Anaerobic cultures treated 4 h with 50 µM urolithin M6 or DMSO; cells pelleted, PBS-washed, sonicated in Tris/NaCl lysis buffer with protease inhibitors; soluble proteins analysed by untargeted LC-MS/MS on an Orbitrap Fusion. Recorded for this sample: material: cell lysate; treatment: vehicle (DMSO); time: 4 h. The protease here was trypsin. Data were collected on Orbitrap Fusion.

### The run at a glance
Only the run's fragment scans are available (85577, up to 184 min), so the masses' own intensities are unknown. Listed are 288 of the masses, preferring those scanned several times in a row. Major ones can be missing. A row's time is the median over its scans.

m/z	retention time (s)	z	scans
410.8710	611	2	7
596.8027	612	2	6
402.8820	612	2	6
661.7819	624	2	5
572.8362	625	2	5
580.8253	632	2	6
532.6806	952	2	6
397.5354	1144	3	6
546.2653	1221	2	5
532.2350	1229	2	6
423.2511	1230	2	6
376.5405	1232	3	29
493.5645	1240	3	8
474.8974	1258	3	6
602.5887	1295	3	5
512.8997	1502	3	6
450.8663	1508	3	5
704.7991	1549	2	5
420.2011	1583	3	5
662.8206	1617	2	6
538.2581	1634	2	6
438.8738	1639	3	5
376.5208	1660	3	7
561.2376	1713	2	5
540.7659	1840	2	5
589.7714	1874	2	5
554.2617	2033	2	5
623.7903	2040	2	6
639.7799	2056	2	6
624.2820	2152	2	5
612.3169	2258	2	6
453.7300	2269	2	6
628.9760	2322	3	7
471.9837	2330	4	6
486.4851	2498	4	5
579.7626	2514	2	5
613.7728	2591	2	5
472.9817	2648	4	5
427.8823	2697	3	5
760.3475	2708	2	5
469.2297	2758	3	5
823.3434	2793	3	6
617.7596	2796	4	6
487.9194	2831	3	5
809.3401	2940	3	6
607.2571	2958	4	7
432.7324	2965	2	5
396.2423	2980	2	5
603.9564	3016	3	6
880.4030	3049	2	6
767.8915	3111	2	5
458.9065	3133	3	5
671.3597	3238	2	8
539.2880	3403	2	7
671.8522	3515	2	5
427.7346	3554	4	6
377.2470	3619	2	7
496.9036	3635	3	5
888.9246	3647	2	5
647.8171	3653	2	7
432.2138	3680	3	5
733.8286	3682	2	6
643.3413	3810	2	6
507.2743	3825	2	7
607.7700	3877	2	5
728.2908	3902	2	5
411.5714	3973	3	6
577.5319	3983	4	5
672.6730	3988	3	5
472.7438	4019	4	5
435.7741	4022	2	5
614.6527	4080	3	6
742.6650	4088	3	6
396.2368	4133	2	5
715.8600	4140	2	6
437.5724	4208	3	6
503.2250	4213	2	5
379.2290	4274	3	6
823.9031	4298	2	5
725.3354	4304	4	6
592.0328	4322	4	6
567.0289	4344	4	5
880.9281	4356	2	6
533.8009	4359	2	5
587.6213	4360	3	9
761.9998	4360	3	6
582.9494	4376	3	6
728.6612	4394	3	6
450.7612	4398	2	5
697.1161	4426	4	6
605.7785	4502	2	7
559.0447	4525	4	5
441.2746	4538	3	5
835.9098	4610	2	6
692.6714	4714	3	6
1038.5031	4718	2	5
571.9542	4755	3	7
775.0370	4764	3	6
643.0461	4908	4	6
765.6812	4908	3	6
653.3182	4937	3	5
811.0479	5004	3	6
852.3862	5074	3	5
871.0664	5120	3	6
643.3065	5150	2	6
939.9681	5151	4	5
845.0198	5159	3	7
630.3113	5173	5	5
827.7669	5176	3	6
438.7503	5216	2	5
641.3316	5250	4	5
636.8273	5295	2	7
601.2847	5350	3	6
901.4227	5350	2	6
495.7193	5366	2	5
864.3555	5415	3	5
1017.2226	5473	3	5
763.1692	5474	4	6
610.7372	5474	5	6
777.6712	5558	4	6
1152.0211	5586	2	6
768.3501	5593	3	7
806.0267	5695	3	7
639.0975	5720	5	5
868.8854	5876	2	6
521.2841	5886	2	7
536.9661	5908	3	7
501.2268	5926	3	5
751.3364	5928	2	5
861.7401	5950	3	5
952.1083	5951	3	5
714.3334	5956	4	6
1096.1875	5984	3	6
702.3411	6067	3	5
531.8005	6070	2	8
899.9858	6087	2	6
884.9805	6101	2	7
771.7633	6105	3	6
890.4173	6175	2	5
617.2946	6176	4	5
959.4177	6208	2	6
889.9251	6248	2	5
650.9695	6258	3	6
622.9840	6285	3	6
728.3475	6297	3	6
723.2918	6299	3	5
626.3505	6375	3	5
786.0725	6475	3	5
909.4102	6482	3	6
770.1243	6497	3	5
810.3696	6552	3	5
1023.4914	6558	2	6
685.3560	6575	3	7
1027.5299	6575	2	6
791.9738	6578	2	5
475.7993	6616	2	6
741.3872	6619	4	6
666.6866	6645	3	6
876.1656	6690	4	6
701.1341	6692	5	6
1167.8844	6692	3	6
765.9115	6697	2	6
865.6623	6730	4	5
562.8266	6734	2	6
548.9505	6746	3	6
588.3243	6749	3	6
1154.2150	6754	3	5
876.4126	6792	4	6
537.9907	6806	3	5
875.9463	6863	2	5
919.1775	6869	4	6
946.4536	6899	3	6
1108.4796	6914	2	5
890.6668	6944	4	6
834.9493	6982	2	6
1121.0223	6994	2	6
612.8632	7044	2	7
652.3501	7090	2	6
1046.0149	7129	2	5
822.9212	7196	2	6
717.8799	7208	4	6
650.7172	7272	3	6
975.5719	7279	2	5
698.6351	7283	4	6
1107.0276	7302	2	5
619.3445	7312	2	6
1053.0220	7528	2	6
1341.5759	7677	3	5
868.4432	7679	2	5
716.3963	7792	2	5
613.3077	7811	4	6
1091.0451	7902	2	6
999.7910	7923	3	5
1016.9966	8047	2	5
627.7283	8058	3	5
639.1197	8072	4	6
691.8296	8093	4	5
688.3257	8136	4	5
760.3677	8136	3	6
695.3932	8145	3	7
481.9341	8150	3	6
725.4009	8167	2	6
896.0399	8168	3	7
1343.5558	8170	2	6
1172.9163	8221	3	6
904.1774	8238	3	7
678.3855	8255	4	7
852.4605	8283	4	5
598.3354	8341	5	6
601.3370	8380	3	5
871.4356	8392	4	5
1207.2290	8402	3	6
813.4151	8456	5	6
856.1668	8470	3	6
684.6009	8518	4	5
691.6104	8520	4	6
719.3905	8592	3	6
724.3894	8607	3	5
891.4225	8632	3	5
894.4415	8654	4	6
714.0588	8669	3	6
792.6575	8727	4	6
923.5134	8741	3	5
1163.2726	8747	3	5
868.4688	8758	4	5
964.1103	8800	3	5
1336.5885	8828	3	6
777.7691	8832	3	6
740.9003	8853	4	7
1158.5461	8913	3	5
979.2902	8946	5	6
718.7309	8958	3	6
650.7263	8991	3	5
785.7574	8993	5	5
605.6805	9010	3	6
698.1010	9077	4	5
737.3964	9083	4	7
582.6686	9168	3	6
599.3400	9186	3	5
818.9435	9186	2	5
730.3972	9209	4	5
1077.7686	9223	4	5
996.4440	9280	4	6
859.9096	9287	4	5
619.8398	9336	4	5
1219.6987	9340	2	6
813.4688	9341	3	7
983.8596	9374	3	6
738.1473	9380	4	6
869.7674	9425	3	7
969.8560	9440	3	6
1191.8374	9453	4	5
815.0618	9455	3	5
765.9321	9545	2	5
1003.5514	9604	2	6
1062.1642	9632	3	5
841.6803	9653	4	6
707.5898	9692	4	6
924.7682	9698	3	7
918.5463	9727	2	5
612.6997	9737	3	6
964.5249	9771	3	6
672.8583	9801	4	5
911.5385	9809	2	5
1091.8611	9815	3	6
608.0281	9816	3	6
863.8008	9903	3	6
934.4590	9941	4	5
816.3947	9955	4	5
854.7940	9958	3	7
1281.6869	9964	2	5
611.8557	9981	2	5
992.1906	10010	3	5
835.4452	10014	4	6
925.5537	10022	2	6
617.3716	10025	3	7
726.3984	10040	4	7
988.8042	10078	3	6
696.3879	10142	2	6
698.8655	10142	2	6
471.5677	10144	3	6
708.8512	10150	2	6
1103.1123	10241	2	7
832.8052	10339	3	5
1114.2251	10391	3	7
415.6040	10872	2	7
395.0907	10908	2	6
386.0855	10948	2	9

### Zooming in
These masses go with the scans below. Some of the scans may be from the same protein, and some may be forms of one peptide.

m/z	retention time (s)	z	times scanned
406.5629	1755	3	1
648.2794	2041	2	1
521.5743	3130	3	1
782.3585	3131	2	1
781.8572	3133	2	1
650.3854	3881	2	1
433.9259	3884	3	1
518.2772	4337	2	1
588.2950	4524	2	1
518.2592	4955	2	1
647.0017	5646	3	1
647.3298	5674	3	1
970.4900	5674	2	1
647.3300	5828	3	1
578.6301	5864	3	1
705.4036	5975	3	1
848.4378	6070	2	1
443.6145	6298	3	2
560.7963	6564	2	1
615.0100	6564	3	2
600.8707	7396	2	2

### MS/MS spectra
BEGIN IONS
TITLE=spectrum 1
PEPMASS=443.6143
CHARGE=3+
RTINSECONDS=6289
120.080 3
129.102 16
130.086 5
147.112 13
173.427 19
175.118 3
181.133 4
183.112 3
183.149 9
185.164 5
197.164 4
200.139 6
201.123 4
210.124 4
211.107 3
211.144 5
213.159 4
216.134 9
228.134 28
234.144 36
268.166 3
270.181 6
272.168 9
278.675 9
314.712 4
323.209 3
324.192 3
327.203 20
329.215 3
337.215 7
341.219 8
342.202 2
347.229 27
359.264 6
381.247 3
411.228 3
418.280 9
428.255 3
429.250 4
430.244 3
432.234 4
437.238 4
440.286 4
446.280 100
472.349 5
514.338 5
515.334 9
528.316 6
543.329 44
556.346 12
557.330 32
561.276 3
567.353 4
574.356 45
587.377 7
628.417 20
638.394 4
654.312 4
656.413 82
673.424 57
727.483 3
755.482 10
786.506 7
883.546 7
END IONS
Possible identities: {"KFGLPIVQVISK": 0.99}
Matched peaks:
  446.280 b4
  656.413 b6
  673.424 y6
  574.356 y5
  543.329 b5
  234.144 y2
  557.330 y5-NH3
  228.134 VQ internal
  347.229 y3
  327.203 VQV internal
  628.417 a6
  129.102 y1-H2O
  147.112 y1
  556.346 y5-H2O
  755.482 b7
  418.280 a4
  183.149 LP-CO internal
  515.334 a5
  216.134 y2-H2O
  272.168 b5^2
  278.675 y5-H2O^2
  341.219 IVQ internal
  883.546 b8
  786.506 y7
  337.215 y6^2
  200.139 VQ-CO internal
  211.144 LP internal
  185.164 IV-CO internal
  130.086 y1-NH3
  201.123 IS internal
  429.250 b4-NH3
  440.286 IVQV internal
  213.159 IV internal
  183.112 IS-H2O internal
  381.247 GLPI internal
  120.080 imm(F)
  268.166 GLP internal
  727.483 a7
  329.215 y3-H2O

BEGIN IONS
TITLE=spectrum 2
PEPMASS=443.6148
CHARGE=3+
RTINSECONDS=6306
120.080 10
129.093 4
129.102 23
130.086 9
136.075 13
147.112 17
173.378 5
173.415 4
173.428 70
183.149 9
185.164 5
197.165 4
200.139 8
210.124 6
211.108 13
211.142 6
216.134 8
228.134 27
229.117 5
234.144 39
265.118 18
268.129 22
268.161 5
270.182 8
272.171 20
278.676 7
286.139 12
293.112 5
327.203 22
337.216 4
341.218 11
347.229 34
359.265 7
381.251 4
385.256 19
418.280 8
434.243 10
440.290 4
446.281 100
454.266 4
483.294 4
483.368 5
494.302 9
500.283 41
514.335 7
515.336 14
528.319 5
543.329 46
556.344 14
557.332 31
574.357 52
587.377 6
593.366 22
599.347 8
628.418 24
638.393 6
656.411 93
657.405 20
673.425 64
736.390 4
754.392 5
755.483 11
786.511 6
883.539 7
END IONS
The same precursor as scan 1 and at about the same time. The peaks in common include that scan's b8, y1, y2, y3, y5, y6, y6^2 and y7.
Possible identities: {"KFGLPIVQVISK": 0.99}
Matched peaks:
  446.281 b4
  656.411 b6
  673.425 y6
  574.357 y5
  543.329 b5
  234.144 y2
  347.229 y3
  557.332 y5-NH3
  228.134 VQ internal
  628.418 a6
  129.102 y1-H2O
  327.203 VQV internal
  272.171 b5^2
  147.112 y1
  515.336 a5
  556.344 y5-H2O
  755.483 b7
  341.218 IVQ internal
  120.080 imm(F)
  130.086 y1-NH3
  183.149 LP-CO internal
  418.280 a4
  216.134 y2-H2O
  200.139 VQ-CO internal
  278.676 y5-H2O^2
  883.539 b8
  211.142 LP internal
  786.511 y7
  483.294 b9-NH3^2
  381.251 GLPI internal
  337.216 y6^2
  440.290 IVQV internal

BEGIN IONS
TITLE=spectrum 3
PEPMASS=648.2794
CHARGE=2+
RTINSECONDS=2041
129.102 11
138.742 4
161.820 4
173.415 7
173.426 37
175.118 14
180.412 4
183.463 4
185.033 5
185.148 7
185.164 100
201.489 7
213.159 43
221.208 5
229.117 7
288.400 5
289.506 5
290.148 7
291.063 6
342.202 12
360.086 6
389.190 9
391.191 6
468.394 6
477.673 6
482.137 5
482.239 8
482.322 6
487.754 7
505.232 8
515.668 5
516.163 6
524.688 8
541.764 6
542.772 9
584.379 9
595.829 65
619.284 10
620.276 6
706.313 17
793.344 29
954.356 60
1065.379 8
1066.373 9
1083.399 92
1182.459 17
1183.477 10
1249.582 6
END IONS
Possible identities: {"IVEC[+58.0055]SSNNTDR": 0.90}
Matched peaks:
  185.164 a2
  1083.399 y9
  954.356 y8
  213.159 b2
  793.344 y7
  706.313 y6
  1182.459 y10
  175.118 y1
  342.202 b3
  619.284 y5
  1066.373 y9-NH3
  1065.379 y9-H2O
  505.232 y4
  229.117 VE internal
  290.148 y2
  391.191 y3
  291.063 EC[+58.0055] internal

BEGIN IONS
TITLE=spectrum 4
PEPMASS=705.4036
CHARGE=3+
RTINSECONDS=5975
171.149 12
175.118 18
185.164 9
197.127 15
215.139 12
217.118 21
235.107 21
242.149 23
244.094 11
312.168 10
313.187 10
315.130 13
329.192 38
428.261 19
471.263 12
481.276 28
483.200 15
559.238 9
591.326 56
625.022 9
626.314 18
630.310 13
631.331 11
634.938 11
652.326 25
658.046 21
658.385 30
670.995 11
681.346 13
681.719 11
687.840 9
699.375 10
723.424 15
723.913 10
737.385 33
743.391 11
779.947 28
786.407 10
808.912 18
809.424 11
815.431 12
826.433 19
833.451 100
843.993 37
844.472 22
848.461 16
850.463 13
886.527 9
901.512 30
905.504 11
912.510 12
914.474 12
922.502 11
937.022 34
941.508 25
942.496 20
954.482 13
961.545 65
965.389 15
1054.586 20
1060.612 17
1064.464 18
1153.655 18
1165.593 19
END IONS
Possible identities: {"AAVADKLTGNIVKEIYVPGR": 0.99}
Matched peaks:
  833.451 y7
  961.545 y8
  591.326 y5
  329.192 y3
  843.993 y15^2
  937.022 y17^2
  901.512 y16^2
  658.385 y18^3+i
  779.947 y14^2
  481.276 y8^2
  941.508 b10
  242.149 b3
  658.046 y18^3
  1054.586 b11
  428.261 y4
  175.118 y1
  1153.655 b12
  1060.612 y9
  197.127 VP internal
  815.431 y7-H2O
  215.139 LT internal
  681.719 y19^3
  312.168 y3-NH3
  313.187 b4
  625.022 y17^3

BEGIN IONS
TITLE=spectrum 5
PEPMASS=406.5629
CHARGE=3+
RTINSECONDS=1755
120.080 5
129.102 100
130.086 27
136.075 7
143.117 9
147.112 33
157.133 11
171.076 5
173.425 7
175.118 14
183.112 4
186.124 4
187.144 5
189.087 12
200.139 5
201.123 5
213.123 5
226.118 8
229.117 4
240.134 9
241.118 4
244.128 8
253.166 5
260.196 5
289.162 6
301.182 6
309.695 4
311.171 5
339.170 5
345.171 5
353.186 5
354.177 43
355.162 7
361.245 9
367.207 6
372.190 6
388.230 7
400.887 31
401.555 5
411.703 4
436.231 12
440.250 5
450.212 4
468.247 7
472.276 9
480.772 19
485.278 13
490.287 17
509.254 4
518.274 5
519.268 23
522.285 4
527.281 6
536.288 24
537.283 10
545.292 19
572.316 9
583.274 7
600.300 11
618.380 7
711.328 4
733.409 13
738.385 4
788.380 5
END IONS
Possible identities: {"KEGGIDKETLK": 0.99}
Matched peaks:
  129.102 y1-H2O
  354.177 b4-H2O
  147.112 y1
  400.887 prec-NH3^3
  130.086 y1-NH3
  536.288 b10^2
  480.772 y9^2
  545.292 y10^2
  490.287 y4
  733.409 y6
  485.278 b5
  600.300 b6
  240.134 b2-H2O
  472.276 y4-H2O
  361.245 y3
  244.128 DK internal
  355.162 b4-NH3
  583.274 b6-NH3
  618.380 y5
  468.247 b5-NH3
  367.207 y6^2
  301.182 y5-NH3^2
  372.190 b4
  527.281 b10-H2O^2
  260.196 y2
  201.123 ID-CO internal
  309.695 y5^2
  241.118 b2-NH3
  229.117 ID internal

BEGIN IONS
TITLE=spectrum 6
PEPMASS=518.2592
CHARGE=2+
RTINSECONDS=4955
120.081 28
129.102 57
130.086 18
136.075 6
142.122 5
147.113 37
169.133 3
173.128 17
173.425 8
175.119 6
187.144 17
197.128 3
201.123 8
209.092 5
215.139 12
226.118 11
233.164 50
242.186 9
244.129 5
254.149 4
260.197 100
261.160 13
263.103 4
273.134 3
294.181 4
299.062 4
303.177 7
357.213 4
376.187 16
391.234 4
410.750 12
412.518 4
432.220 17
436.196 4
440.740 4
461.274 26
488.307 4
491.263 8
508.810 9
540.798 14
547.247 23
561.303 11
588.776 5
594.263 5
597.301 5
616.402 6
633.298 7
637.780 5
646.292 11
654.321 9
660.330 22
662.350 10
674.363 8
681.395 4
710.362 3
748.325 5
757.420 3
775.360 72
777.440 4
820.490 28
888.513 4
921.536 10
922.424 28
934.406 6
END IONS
Possible identities: {"IFDIDEGAR": 0.99}
Matched peaks:
  775.360 y7
  233.164 a2
  922.424 y8
  120.081 imm(F)
  547.247 y5
  660.330 y6
  432.220 y4
  376.187 b3
  261.160 b2
  303.177 y3
  175.119 y1
Apparently also in the isolation window: LTGFKIDIK (2+, m/z 517.82): y1 147.113, b2 215.139, y2 260.197, y4 488.307, y5 616.402, y7 820.490, b8 888.513, y8 921.536

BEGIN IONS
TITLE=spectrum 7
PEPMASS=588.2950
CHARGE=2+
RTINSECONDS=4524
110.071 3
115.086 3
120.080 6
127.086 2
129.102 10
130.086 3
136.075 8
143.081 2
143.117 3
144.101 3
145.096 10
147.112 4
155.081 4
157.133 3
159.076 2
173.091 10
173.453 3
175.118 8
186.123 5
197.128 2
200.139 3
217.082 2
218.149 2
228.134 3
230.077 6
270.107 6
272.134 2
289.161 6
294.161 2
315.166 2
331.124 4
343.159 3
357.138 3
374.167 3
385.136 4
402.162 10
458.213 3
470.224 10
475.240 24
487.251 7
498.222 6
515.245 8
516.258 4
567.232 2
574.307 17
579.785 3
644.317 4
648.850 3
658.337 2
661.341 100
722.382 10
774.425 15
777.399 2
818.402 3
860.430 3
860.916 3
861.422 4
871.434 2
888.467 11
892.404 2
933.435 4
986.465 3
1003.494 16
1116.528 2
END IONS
Possible identities: {"ATDNISVWNR": 0.99}
Matched peaks:
  661.341 y5
  475.240 y3
  574.307 y4
  1003.494 y8
  774.425 y6
  888.467 y7
  402.162 b4
  145.096 a2
  173.091 b2
  175.118 y1
  515.245 b5
  487.251 a5
  230.077 DN internal
  270.107 b3-H2O
  289.161 y2
  498.222 b5-NH3
  331.124 TDN internal
  155.081 b2-H2O
  644.317 y5-NH3
  385.136 b4-NH3
  986.465 y8-NH3
  200.139 NI-CO internal
  579.785 prec-NH3^2
  458.213 y3-NH3
  228.134 NI internal
  374.167 a4
  343.159 DNI internal
  871.434 y7-NH3
  315.166 NIS internal
  217.082 TD internal
  272.134 y2-NH3

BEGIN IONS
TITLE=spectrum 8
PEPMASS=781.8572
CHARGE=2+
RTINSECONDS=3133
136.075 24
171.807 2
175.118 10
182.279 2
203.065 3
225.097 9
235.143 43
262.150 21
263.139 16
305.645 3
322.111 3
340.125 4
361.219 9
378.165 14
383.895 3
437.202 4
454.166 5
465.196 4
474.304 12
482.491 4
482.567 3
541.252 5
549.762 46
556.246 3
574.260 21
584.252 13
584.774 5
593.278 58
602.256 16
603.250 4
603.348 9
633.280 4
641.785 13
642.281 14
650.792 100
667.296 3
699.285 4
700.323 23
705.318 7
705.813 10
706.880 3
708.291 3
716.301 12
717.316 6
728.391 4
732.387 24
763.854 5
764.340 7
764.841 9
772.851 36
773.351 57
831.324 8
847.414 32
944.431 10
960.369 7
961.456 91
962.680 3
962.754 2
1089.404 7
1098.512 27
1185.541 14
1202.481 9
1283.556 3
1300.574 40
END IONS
Possible identities: {"YVDSHNDEELVSR": 0.99}
Matched peaks:
  650.792 y11^2
  961.456 y8
  593.278 y10^2
  773.351 prec-H2O^2+i
  549.762 y9^2
  235.143 a2
  1300.574 y11
  772.851 prec-H2O^2
  847.414 y7
  1098.512 y9
  136.075 imm(Y)
  732.387 y6
  700.323 y12^2
  574.260 a5
  262.150 y2
  263.139 b2
  602.256 b5
  1185.541 y10
  642.281 b11-H2O^2
  378.165 b3
  641.785 y11-H2O^2
  474.304 y4
  716.301 b6
  944.431 y8-NH3
  175.118 y1
  225.097 SH internal
  603.348 y5
  361.219 y3
  831.324 b7
  1089.404 b9
  960.369 b8
  541.252 y9-NH3^2
  454.166 DSHN internal
  465.196 b4
  340.125 DSH internal
  437.202 a4
  1283.556 b11-H2O
  322.111 DSH-H2O internal
  203.065 DS internal

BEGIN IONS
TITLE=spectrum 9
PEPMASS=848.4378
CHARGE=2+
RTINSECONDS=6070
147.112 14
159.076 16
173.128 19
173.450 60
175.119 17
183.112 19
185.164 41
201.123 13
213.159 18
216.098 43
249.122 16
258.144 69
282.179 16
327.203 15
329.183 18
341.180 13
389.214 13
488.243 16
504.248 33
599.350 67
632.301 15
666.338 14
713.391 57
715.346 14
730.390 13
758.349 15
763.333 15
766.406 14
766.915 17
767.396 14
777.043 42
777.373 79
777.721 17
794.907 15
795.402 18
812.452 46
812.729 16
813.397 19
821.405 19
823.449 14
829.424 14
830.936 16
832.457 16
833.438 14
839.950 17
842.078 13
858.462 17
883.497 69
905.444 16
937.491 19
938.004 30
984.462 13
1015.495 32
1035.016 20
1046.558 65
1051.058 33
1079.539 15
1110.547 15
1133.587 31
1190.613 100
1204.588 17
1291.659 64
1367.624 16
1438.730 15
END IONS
Possible identities: {"TGVFTGSYAVNPLNGAK": 0.99}
Matched peaks:
  1190.613 y12
  883.497 y9
  258.144 b3
  599.350 y6
  1046.558 y10
  1291.659 y13
  713.391 y7
  1133.587 y11
  159.076 b2
  632.301 b7-H2O
  1438.730 y14
  147.112 y1
  201.123 y2-NH3
  389.214 y4

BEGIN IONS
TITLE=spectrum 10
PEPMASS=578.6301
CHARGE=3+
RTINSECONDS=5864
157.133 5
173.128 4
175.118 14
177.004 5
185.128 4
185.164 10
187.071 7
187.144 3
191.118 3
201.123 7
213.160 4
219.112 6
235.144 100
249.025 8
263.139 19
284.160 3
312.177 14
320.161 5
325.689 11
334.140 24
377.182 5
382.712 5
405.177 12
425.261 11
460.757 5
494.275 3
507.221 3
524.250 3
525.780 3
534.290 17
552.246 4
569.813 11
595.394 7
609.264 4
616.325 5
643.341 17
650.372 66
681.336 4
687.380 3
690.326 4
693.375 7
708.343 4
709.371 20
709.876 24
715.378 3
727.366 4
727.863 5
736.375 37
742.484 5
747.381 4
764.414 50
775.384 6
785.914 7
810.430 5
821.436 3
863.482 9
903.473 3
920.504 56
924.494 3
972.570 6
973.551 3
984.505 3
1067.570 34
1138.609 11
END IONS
Possible identities: {"YVGEFAFGVNPQIHR": 0.99}
Matched peaks:
  235.144 a2
  650.372 y5
  920.504 y8
  764.414 y6
  736.375 y13^2
  1067.570 y9
  334.140 GEF internal
  263.139 b2
  643.341 y11^2
  534.290 y9^2
  175.118 y1
  312.177 y2
  405.177 GEFA internal
  325.689 y5^2
  1138.609 y10
  569.813 y10^2
  425.261 y3
  863.482 y7
  187.071 GE internal
  785.914 y14^2
  219.112 FA internal
  727.863 y13-NH3^2
  320.161 b3
  382.712 y6^2
  460.757 y8^2
  727.366 y13-H2O^2
  747.381 y6-NH3
  191.118 FA-CO internal
  525.780 y9-NH3^2
  903.473 y8-NH3

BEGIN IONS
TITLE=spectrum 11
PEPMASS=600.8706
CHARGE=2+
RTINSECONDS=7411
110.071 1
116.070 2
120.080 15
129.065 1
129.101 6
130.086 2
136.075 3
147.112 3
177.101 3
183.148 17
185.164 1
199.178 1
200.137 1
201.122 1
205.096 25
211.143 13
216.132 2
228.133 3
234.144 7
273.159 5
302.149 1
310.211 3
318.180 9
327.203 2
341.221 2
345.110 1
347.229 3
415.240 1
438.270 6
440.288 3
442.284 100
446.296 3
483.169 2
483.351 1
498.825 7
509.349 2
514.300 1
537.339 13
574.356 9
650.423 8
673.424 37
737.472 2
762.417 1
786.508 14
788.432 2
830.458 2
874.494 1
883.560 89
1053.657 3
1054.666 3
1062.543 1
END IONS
Relative to scan 1, the neutral mass is about 128.09 Da lighter. Shared peaks include scan 1's y1, y2, y3, y5, y6 and y7. Shifted by that mass: that scan's b4 to 318.180 (b3 here).
Possible identities: {"FGLPIVQVISK": 0.99}
Matched peaks:
  442.284 y8^2
  883.560 y8
  673.424 y6
  205.096 b2
  183.148 LP-CO internal
  120.080 imm(F)
  786.508 y7
  537.339 PIVQV internal
  211.143 LP internal
  318.180 b3
  574.356 y5
  650.423 PIVQVI internal
  234.144 y2
  498.825 y9^2
  438.270 PIVQ internal
  129.101 y1-H2O
  446.296 y4
  177.101 a2
  347.229 y3
  1054.666 y10+i
  147.112 y1
  310.211 PIV internal
  440.288 IVQV internal
  228.133 VQ internal
  1053.657 y10
  130.086 y1-NH3
  327.203 VQV internal
  216.132 y2-H2O
  200.137 VQ-CO internal
  201.122 IS internal

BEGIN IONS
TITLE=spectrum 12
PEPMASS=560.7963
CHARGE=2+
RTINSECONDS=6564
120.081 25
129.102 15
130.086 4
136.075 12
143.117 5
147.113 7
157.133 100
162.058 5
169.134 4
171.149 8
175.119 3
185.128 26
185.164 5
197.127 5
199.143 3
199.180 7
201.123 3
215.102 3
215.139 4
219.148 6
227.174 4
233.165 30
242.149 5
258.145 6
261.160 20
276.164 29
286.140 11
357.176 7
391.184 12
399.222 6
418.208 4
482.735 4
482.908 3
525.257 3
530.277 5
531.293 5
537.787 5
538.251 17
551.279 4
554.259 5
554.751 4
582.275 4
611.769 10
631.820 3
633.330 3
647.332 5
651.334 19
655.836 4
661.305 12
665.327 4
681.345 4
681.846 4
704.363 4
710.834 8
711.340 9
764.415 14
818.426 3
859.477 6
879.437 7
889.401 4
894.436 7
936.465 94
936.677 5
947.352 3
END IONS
Possible identities: {"AIGDILFDEK": 0.99}
Matched peaks:
  157.133 a2
  936.465 y8
  233.165 LF-CO internal
  185.128 b2
  120.081 imm(F)
  261.160 LF internal
  651.334 y5
  538.251 y4
  129.102 y1-H2O
  764.415 y6
  391.184 y3
  286.140 IGD internal
  357.176 b4
  199.180 IL-CO internal
  147.113 y1
  879.437 y7
  399.222 IGDI internal
  258.145 y2-H2O
  242.149 b3
  130.086 y1-NH3
  227.174 IL internal

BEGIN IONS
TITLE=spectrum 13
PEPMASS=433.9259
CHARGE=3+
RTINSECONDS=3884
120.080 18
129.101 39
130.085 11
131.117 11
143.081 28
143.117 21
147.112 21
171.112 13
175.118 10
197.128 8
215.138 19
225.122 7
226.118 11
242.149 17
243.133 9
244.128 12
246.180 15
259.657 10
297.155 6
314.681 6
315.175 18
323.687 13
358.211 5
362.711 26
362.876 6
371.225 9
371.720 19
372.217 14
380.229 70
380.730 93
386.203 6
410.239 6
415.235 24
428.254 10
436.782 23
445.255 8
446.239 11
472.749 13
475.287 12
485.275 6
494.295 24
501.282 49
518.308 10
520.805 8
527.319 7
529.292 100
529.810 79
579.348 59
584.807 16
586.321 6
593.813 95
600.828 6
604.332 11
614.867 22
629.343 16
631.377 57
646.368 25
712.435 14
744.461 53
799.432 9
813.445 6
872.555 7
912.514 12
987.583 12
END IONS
Against scan 4, this peptide measures about 814.43 Da lighter. Recurring here: scan 4's b3. Moved by the same mass, divided by the ion's charge: that scan's y8 to 147.112 (y1 here), y9 to 246.180 (y2 here), y15^2 to 436.782 (y8^2 here), y16^2 to 494.295 (y9^2 here), y17^2 to 529.810 (y10^2 here).
Possible identities: {"AAVADKLTGNIVK": 0.99}
Matched peaks:
  529.810 y10^2
  579.348 y11^2
  631.377 y6
  744.461 y7
  129.101 y1-H2O
  143.081 b2
  494.295 y9^2
  436.782 y8^2
  614.867 y12^2
  147.112 y1
  242.149 b3
  246.180 y2
  987.583 y9
  130.085 y1-NH3
  428.254 prec-NH3^3
  520.805 y10-H2O^2
  872.555 y8
  386.203 LTGN internal

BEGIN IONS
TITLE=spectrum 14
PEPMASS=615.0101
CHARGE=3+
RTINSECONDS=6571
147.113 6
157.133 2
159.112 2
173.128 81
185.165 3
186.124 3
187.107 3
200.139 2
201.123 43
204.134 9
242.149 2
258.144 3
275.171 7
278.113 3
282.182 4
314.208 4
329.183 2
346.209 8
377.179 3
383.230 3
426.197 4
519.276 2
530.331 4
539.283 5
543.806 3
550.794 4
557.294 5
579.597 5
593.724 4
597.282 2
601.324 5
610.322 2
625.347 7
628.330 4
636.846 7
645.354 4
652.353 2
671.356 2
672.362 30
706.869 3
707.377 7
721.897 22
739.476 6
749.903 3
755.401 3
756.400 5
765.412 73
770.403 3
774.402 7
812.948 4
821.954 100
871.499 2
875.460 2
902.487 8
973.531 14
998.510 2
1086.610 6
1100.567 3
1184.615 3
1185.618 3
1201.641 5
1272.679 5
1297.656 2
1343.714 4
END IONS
Possible identities: {"TVISVAADIAKEDAIAAGK": 0.99}
Matched peaks:
  821.954 y17^2
  173.128 a2
  765.412 y16^2
  201.123 b2
  672.362 y14^2
  721.897 y15^2
  973.531 y10
  204.134 y2
  346.209 y4
  902.487 y9
  636.846 y13^2
  774.402 y8
  275.171 y3
  1086.610 y11
  147.113 y1
  1201.641 y12
  601.324 y12^2
  1272.679 y13
  530.331 y6
  628.330 y7-NH3
  314.208 b3
  1343.714 y14
  812.948 y17-H2O^2
  645.354 y7
  187.107 y2-NH3
  186.124 y2-H2O
  258.144 y3-NH3
  1185.618 y12-NH3+i
  1184.615 y12-NH3
  383.230 b4-H2O
  543.806 y11^2
  329.183 y4-NH3
  242.149 VAA internal
  200.139 AK internal

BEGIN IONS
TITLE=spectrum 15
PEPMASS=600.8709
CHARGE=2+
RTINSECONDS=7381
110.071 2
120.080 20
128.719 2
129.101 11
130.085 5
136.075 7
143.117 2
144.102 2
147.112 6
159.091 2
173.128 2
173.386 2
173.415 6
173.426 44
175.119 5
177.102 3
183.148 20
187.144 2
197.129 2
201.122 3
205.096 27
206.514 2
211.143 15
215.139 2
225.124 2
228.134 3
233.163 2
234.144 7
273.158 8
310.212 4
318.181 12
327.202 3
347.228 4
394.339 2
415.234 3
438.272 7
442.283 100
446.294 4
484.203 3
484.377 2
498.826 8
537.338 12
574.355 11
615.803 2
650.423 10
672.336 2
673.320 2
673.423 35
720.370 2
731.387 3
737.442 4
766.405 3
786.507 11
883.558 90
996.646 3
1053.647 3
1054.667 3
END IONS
The same precursor as scan 11. Recurring here: that scan's y3, y4, y5, y6, y7, y8, y8^2 and y9^2.
Possible identities: {"FGLPIVQVISK": 0.99}
Matched peaks:
  442.283 y8^2
  883.558 y8
  673.423 y6
  205.096 b2
  120.080 imm(F)
  183.148 LP-CO internal
  211.143 LP internal
  537.338 PIVQV internal
  318.181 b3
  786.507 y7
  574.355 y5
  129.101 y1-H2O
  650.423 PIVQVI internal
  498.826 y9^2
  438.272 PIVQ internal
  234.144 y2
  147.112 y1
  130.085 y1-NH3
  446.294 y4
  347.228 y3
  310.212 PIV internal
  228.134 VQ internal
  996.646 y9
  327.202 VQV internal
  201.122 IS internal
  415.234 b4
  177.102 a2
  173.128 IS-CO internal

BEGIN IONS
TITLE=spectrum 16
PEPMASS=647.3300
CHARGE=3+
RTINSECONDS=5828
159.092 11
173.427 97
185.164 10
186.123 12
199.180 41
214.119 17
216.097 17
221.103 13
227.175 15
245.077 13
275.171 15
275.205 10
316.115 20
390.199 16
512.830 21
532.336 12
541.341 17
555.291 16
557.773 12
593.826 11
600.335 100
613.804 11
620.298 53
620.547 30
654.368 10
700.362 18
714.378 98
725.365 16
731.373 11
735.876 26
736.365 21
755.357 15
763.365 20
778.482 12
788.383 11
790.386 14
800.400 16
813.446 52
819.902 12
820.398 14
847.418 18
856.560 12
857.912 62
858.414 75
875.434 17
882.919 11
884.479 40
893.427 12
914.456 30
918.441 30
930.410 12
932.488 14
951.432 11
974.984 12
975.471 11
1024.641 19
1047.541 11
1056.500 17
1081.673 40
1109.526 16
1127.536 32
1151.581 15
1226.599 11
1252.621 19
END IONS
Possible identities: {"DKTGVFTGSYAVNPLN(+0.98)GAK": 0.90}
Matched peaks:
  600.335 y6
  714.378 y7
  813.446 y8
  884.479 y9
  1127.536 b11
  875.434 b9-H2O
  1056.500 b10
  1109.526 b11-H2O
  390.199 y4
  275.171 y3
  893.427 b9
  613.804 b12^2
  1226.599 b12
  1047.541 y10
  731.373 b7-H2O

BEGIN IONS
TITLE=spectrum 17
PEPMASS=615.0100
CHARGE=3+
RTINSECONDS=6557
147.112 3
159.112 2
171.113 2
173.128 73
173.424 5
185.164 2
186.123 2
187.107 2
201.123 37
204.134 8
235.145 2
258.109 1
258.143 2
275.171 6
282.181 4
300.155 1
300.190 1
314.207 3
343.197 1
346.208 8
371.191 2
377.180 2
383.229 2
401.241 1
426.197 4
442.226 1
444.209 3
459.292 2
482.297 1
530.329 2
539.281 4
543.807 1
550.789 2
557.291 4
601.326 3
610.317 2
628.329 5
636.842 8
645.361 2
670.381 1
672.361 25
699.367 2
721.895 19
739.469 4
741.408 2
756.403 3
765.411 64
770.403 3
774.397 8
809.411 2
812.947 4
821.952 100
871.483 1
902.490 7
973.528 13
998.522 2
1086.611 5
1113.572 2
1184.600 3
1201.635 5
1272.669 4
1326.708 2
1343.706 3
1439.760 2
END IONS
The same precursor as scan 14 and at about the same time. Shared peaks include that scan's y12^2, y13, y13^2, y14, y14^2, y15^2, y16^2 and y17^2.
Possible identities: {"TVISVAADIAKEDAIAAGK": 0.99}
Matched peaks:
  821.952 y17^2
  173.128 a2
  765.411 y16^2
  201.123 b2
  672.361 y14^2
  721.895 y15^2
  973.528 y10
  346.208 y4
  636.842 y13^2
  204.134 y2
  774.397 y8
  902.490 y9
  275.171 y3
  1201.635 y12
  1086.611 y11
  628.329 y7-NH3
  282.181 VIS-H2O internal
  1272.669 y13
  812.947 y17-H2O^2
  147.112 y1
  314.207 b3
  444.209 AKED internal
  601.326 y12^2
  1343.706 y14
  371.191 AADI internal
  383.229 b4-H2O
  645.361 y7
  459.292 y5
  530.329 y6
  186.123 y2-H2O
  187.107 y2-NH3
  258.143 y3-NH3
  171.113 VA internal
  258.109 AAD internal
  300.190 VIS internal
  543.807 y11^2
  482.297 b5-H2O
  871.483 y18^2
  300.155 ADI internal
  401.241 b4

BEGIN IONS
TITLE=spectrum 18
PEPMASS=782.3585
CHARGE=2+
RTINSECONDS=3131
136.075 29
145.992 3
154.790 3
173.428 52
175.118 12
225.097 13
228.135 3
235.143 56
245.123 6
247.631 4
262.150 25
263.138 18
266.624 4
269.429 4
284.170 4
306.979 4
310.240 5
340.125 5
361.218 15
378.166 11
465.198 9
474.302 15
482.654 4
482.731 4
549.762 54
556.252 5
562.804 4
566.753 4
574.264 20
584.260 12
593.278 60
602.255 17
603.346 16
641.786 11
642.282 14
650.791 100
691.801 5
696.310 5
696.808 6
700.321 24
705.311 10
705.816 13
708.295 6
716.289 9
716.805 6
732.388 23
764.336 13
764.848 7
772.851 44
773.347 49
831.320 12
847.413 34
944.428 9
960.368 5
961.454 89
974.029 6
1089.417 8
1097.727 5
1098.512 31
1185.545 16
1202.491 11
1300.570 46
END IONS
Possible identities: {"YVDSHNDEELVSR picked at isotope +1": 0.99}
Matched peaks:
  650.791 y11^2
  961.454 y8
  593.278 y10^2
  235.143 a2
  549.762 y9^2
  773.347 prec-NH3^2
  1300.570 y11
  772.851 prec-H2O^2
  847.413 y7
  1098.512 y9
  136.075 imm(Y)
  262.150 y2
  700.321 y12^2
  732.388 y6
  574.264 a5
  263.138 b2
  602.255 b5
  603.346 y5
  1185.545 y10
  474.302 y4
  361.218 y3
  642.282 b11-H2O^2
  225.097 SH internal
  175.118 y1
  831.320 b7
  641.786 y11-H2O^2
  378.166 b3
  1202.491 b10
  716.289 b6
  465.198 b4
  944.428 y8-NH3
  1089.417 b9
  245.123 y2-NH3
  340.125 DSH internal
  960.368 b8

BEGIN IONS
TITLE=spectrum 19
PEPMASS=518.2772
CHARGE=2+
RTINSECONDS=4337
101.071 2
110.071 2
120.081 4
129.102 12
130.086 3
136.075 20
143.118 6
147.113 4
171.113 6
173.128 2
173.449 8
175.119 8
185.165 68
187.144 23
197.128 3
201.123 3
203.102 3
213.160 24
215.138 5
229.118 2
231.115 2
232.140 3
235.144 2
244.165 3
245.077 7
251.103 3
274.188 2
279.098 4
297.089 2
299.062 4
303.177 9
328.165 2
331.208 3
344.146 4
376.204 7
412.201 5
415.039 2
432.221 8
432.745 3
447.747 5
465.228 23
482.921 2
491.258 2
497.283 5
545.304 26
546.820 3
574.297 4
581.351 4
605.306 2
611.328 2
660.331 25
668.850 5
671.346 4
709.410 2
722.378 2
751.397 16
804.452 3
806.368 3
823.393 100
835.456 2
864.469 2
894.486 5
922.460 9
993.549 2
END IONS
Possible identities: {"LVYDIEQR": 0.99}
Matched peaks:
  823.393 y6
  185.165 a2
  545.304 y4
  660.331 y5
  213.160 b2
  136.075 imm(Y)
  303.177 y2
  922.460 y7
  175.119 y1
  432.221 y3
  412.201 y6^2
  279.098 YD internal
  201.123 DI-CO internal
  806.368 y6-NH3
  251.103 YD-CO internal
  101.071 imm(Q)
  229.118 DI internal

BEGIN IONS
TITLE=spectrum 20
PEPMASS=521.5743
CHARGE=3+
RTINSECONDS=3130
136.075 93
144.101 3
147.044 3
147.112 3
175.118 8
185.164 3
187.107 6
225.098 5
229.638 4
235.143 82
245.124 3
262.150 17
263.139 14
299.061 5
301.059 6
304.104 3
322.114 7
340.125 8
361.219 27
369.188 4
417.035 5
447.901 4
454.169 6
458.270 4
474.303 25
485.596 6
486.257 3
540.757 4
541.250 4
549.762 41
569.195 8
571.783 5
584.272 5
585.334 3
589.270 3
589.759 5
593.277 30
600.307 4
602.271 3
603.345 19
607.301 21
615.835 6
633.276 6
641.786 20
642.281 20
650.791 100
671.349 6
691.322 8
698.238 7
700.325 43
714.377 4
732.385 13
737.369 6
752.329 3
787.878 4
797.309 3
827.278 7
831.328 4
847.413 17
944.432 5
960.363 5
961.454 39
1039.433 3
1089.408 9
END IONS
The same neutral mass as scan 8, in a different charge state and at about the same time. The peaks in common include scan 8's y5, y6, y7, y8, y9^2, y10^2, y11^2 and y12^2.
Possible identities: {"YVDSHNDEELVSR": 0.99}
Matched peaks:
  650.791 y11^2
  136.075 imm(Y)
  235.143 a2
  700.325 y12^2
  549.762 y9^2
  961.454 y8
  593.277 y10^2
  361.219 y3
  474.303 y4
  642.281 b11-H2O^2
  641.786 y11-H2O^2
  603.345 y5
  847.413 y7
  262.150 y2
  263.139 b2
  732.385 y6
  1089.408 b9
  175.118 y1
  691.322 y12-H2O^2
  340.125 DSH internal
  322.114 DSH-H2O internal
  187.107 VS internal
  454.169 DSHN internal
  960.363 b8
  225.098 SH internal
  944.432 y8-NH3
  584.272 y10-H2O^2
  541.250 y9-NH3^2
  714.377 y6-H2O
  831.328 b7
  540.757 y9-H2O^2
  245.124 y2-NH3
  585.334 y5-H2O

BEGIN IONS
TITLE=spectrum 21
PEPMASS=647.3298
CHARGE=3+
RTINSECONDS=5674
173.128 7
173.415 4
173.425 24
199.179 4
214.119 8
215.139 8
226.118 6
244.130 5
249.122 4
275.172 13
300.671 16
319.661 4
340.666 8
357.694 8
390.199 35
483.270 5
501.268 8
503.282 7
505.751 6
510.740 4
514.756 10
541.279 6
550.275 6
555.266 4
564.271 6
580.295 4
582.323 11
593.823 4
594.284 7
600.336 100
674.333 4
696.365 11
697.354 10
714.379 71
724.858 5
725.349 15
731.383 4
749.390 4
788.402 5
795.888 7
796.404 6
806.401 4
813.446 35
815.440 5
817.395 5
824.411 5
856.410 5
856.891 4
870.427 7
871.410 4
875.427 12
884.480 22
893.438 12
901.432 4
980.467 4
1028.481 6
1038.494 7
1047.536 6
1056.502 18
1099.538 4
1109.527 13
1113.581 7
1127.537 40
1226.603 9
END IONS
Same precursor as scan 16, but 3 min earlier. Shared peaks include scan 16's b11, b12, y3, y4, y6, y7, y8 and y9.
Possible identities: {"DKTGVFTGSYAVNPLN(+0.98)GAK": 0.99}
Matched peaks:
  600.336 y6
  714.379 y7
  1127.537 b11
  390.199 y4
  813.446 y8
  884.480 y9
  1056.502 b10
  300.671 y6^2
  275.172 y3
  1109.527 b11-H2O
  893.438 b9
  875.427 b9-H2O
  697.354 y7-NH3
  1226.603 b12
  357.694 y7^2
  501.268 b5
  214.119 VN internal
  503.282 y5
  1038.494 b10-H2O
  226.118 b2-H2O
  564.271 b11^2
  244.130 b2
  788.402 b8-H2O
  824.411 b16-H2O^2
  249.122 FT internal
  806.401 b8
  555.266 b11-H2O^2
  749.390 b7
  1099.538 a11

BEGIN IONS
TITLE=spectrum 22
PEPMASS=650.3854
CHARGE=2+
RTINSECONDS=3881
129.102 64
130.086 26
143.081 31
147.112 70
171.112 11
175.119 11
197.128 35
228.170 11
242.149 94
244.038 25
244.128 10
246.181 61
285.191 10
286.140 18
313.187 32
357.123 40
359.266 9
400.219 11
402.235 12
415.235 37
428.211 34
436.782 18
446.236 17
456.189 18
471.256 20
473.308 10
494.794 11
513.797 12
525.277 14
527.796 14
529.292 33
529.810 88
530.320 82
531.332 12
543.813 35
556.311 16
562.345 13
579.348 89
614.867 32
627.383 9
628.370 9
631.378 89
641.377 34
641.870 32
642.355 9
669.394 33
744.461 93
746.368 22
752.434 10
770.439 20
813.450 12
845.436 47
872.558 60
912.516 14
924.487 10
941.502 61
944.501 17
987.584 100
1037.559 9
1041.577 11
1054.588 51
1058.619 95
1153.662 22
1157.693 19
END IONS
Same neutral mass as scan 13, in a different charge state and at about the same time. Shared peaks include scan 13's y6, y7, y8, y8^2, y9, y10^2, y11^2 and y12^2.
Possible identities: {"AAVADKLTGNIVK": 0.99}
Matched peaks:
  987.584 y9
  1058.619 y10
  242.149 b3
  744.461 y7
  579.348 y11^2
  631.378 y6
  529.810 y10^2
  147.112 y1
  129.102 y1-H2O
  246.181 y2
  941.502 b10
  872.558 y8
  1054.588 b11
  641.377 prec-H2O^2
  428.211 b5
  669.394 b7
  313.187 b4
  614.867 y12^2
  641.870 prec-NH3^2
  143.081 b2
  130.086 y1-NH3
  1153.662 b12
  471.256 b10^2
  770.439 b8
  1157.693 y11
  286.140 VAD internal
  436.782 y8^2
  556.311 b6
  527.796 b11^2
  400.219 a5
  228.170 y2-H2O
  171.112 AV internal
  473.308 y4
  285.191 a4
  924.487 b10-NH3
  752.434 b8-H2O
  244.128 DK internal
  1037.559 b11-NH3
  359.266 y3

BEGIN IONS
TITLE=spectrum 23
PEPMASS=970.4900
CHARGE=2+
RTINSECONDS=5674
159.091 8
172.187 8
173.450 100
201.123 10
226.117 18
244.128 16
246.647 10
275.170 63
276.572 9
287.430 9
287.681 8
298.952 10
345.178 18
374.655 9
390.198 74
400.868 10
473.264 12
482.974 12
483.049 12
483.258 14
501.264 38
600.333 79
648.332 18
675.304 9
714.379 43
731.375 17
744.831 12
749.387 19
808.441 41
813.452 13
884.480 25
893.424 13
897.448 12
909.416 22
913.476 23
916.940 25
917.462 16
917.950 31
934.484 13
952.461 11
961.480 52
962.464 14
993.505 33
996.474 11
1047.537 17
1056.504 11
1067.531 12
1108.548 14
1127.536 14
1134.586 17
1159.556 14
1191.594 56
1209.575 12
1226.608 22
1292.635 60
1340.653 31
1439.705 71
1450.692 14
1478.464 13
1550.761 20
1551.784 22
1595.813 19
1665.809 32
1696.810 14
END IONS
The same neutral mass as scan 21, at another charge and at about the same time. Recurring here: that scan's b11, b12, y3, y4, y6, y7, y8 and y9.
Possible identities: {"DKTGVFTGSYAVNPLN(+0.98)GAK": 0.99}
Matched peaks:
  600.333 y6
  390.198 y4
  1439.705 y14
  275.170 y3
  1292.635 y13
  1191.594 y12
  961.480 prec-H2O^2
  714.379 y7
  501.264 b5
  1665.809 b16
  1340.653 b13
  884.480 y9
  1226.608 b12
  1550.761 b15
  749.387 b7
  1595.813 y16
  648.332 b6
  345.178 b3
  226.117 b2-H2O
  1047.537 y10
  1134.586 y11
  731.375 b7-H2O
  244.128 b2
  483.258 b5-H2O
  1127.536 b11
  893.424 b9
  813.452 y8
  897.448 b18^2
  1209.575 b12-NH3
  1056.504 b10
  201.123 y2-NH3

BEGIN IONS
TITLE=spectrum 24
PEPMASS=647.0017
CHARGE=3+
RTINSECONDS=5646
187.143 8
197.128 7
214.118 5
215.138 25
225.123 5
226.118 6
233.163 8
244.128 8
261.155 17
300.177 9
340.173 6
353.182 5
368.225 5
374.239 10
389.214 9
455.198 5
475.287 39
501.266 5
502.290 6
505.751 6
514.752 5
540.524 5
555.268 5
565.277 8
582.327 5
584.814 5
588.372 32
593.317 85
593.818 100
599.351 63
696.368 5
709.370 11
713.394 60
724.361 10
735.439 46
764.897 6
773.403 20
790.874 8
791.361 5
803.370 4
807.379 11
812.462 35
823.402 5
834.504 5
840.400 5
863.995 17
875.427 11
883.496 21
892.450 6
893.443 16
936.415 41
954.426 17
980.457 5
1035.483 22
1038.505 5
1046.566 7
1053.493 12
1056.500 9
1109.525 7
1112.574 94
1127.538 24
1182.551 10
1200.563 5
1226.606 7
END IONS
Against scan 23, this peptide measures about 0.98 Da lighter. Shared peaks include scan 23's b2, b5, b9, b10, b11 and b12. Shifted by that mass: scan 23's y4 to 389.214, y6 to 599.351, y7 to 713.394, y8 to 812.462, y9 to 883.496.
Possible identities: {"DKTGVFTGSYAVNPLNGAK": 0.99}
Matched peaks:
  599.351 y6
  713.394 y7
  812.462 y8
  1127.538 b11
  883.496 y9
  893.443 b9
  875.427 b9-H2O
  389.214 y4
  1056.500 b10
  300.177 y6^2
  244.128 b2
  1046.566 y10
  1226.606 b12
  1109.525 b11-H2O
  226.118 b2-H2O
  555.268 b11-H2O^2
  501.266 b5
  582.327 y6-NH3
  696.368 y7-NH3

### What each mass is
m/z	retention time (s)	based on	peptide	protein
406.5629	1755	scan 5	KEGGIDKETLK	leucine--tRNA ligase (C0D223)
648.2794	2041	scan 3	IVEC[+58.0055]SSNNTDR	Aminopeptidase (A0ABV1DHB9)
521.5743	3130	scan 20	YVDSHNDEELVSR	leucine--tRNA ligase (C0D223)
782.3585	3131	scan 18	YVDSHNDEELVSR picked at isotope +1	leucine--tRNA ligase (C0D223)
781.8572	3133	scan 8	YVDSHNDEELVSR	leucine--tRNA ligase (C0D223)
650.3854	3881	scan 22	AAVADKLTGNIVK	leucine--tRNA ligase (C0D223)
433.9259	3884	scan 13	AAVADKLTGNIVK	leucine--tRNA ligase (C0D223)
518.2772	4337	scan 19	LVYDIEQR	leucine--tRNA ligase (C0D223)
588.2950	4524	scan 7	ATDNISVWNR	Aminopeptidase (A0ABV1DHB9)
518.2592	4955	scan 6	IFDIDEGAR	Aminopeptidase (A0ABV1DHB9)
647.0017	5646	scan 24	DKTGVFTGSYAVNPLNGAK	leucine--tRNA ligase (C0D223)
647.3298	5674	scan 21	DKTGVFTGSYAVNPLN(+0.98)GAK	leucine--tRNA ligase (C0D223)
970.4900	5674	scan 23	DKTGVFTGSYAVNPLN(+0.98)GAK	leucine--tRNA ligase (C0D223)
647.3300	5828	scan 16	DKTGVFTGSYAVNPLN(+0.98)GAK	leucine--tRNA ligase (C0D223)
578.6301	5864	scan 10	YVGEFAFGVNPQIHR	Aminopeptidase (A0ABV1DHB9)
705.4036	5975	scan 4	AAVADKLTGNIVKEIYVPGR	leucine--tRNA ligase (C0D223)
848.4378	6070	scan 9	TGVFTGSYAVNPLNGAK	leucine--tRNA ligase (C0D223)
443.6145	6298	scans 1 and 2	KFGLPIVQVISK	leucine--tRNA ligase (C0D223)
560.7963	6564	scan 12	AIGDILFDEK	Aminopeptidase (A0ABV1DHB9)
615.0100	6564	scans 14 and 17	TVISVAADIAKEDAIAAGK	leucine--tRNA ligase (C0D223)
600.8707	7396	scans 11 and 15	FGLPIVQVISK	leucine--tRNA ligase (C0D223)

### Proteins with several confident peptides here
- Scans 1, 2, 4, 5, 8, 9, 11, 13, 14, 15, 16, 17, 18, 19, 20, 21, 22, 23 and 24: 10 peptides of leucine--tRNA ligase (CLOSTASPAR_03312, C0D223, [Clostridium] asparagiforme). These scans cover residues 62-80, 114-125, 271-283, 423-430, 456-466 and 523-561 of its 568 residues.
- Scans 3, 6, 7, 10 and 12: 5 peptides of Aminopeptidase (WMQ36_29340, A0ABV1DHB9, Enterocloster hominis). These scans cover residues 96-105, 256-266 and 270-303 of its 371 residues.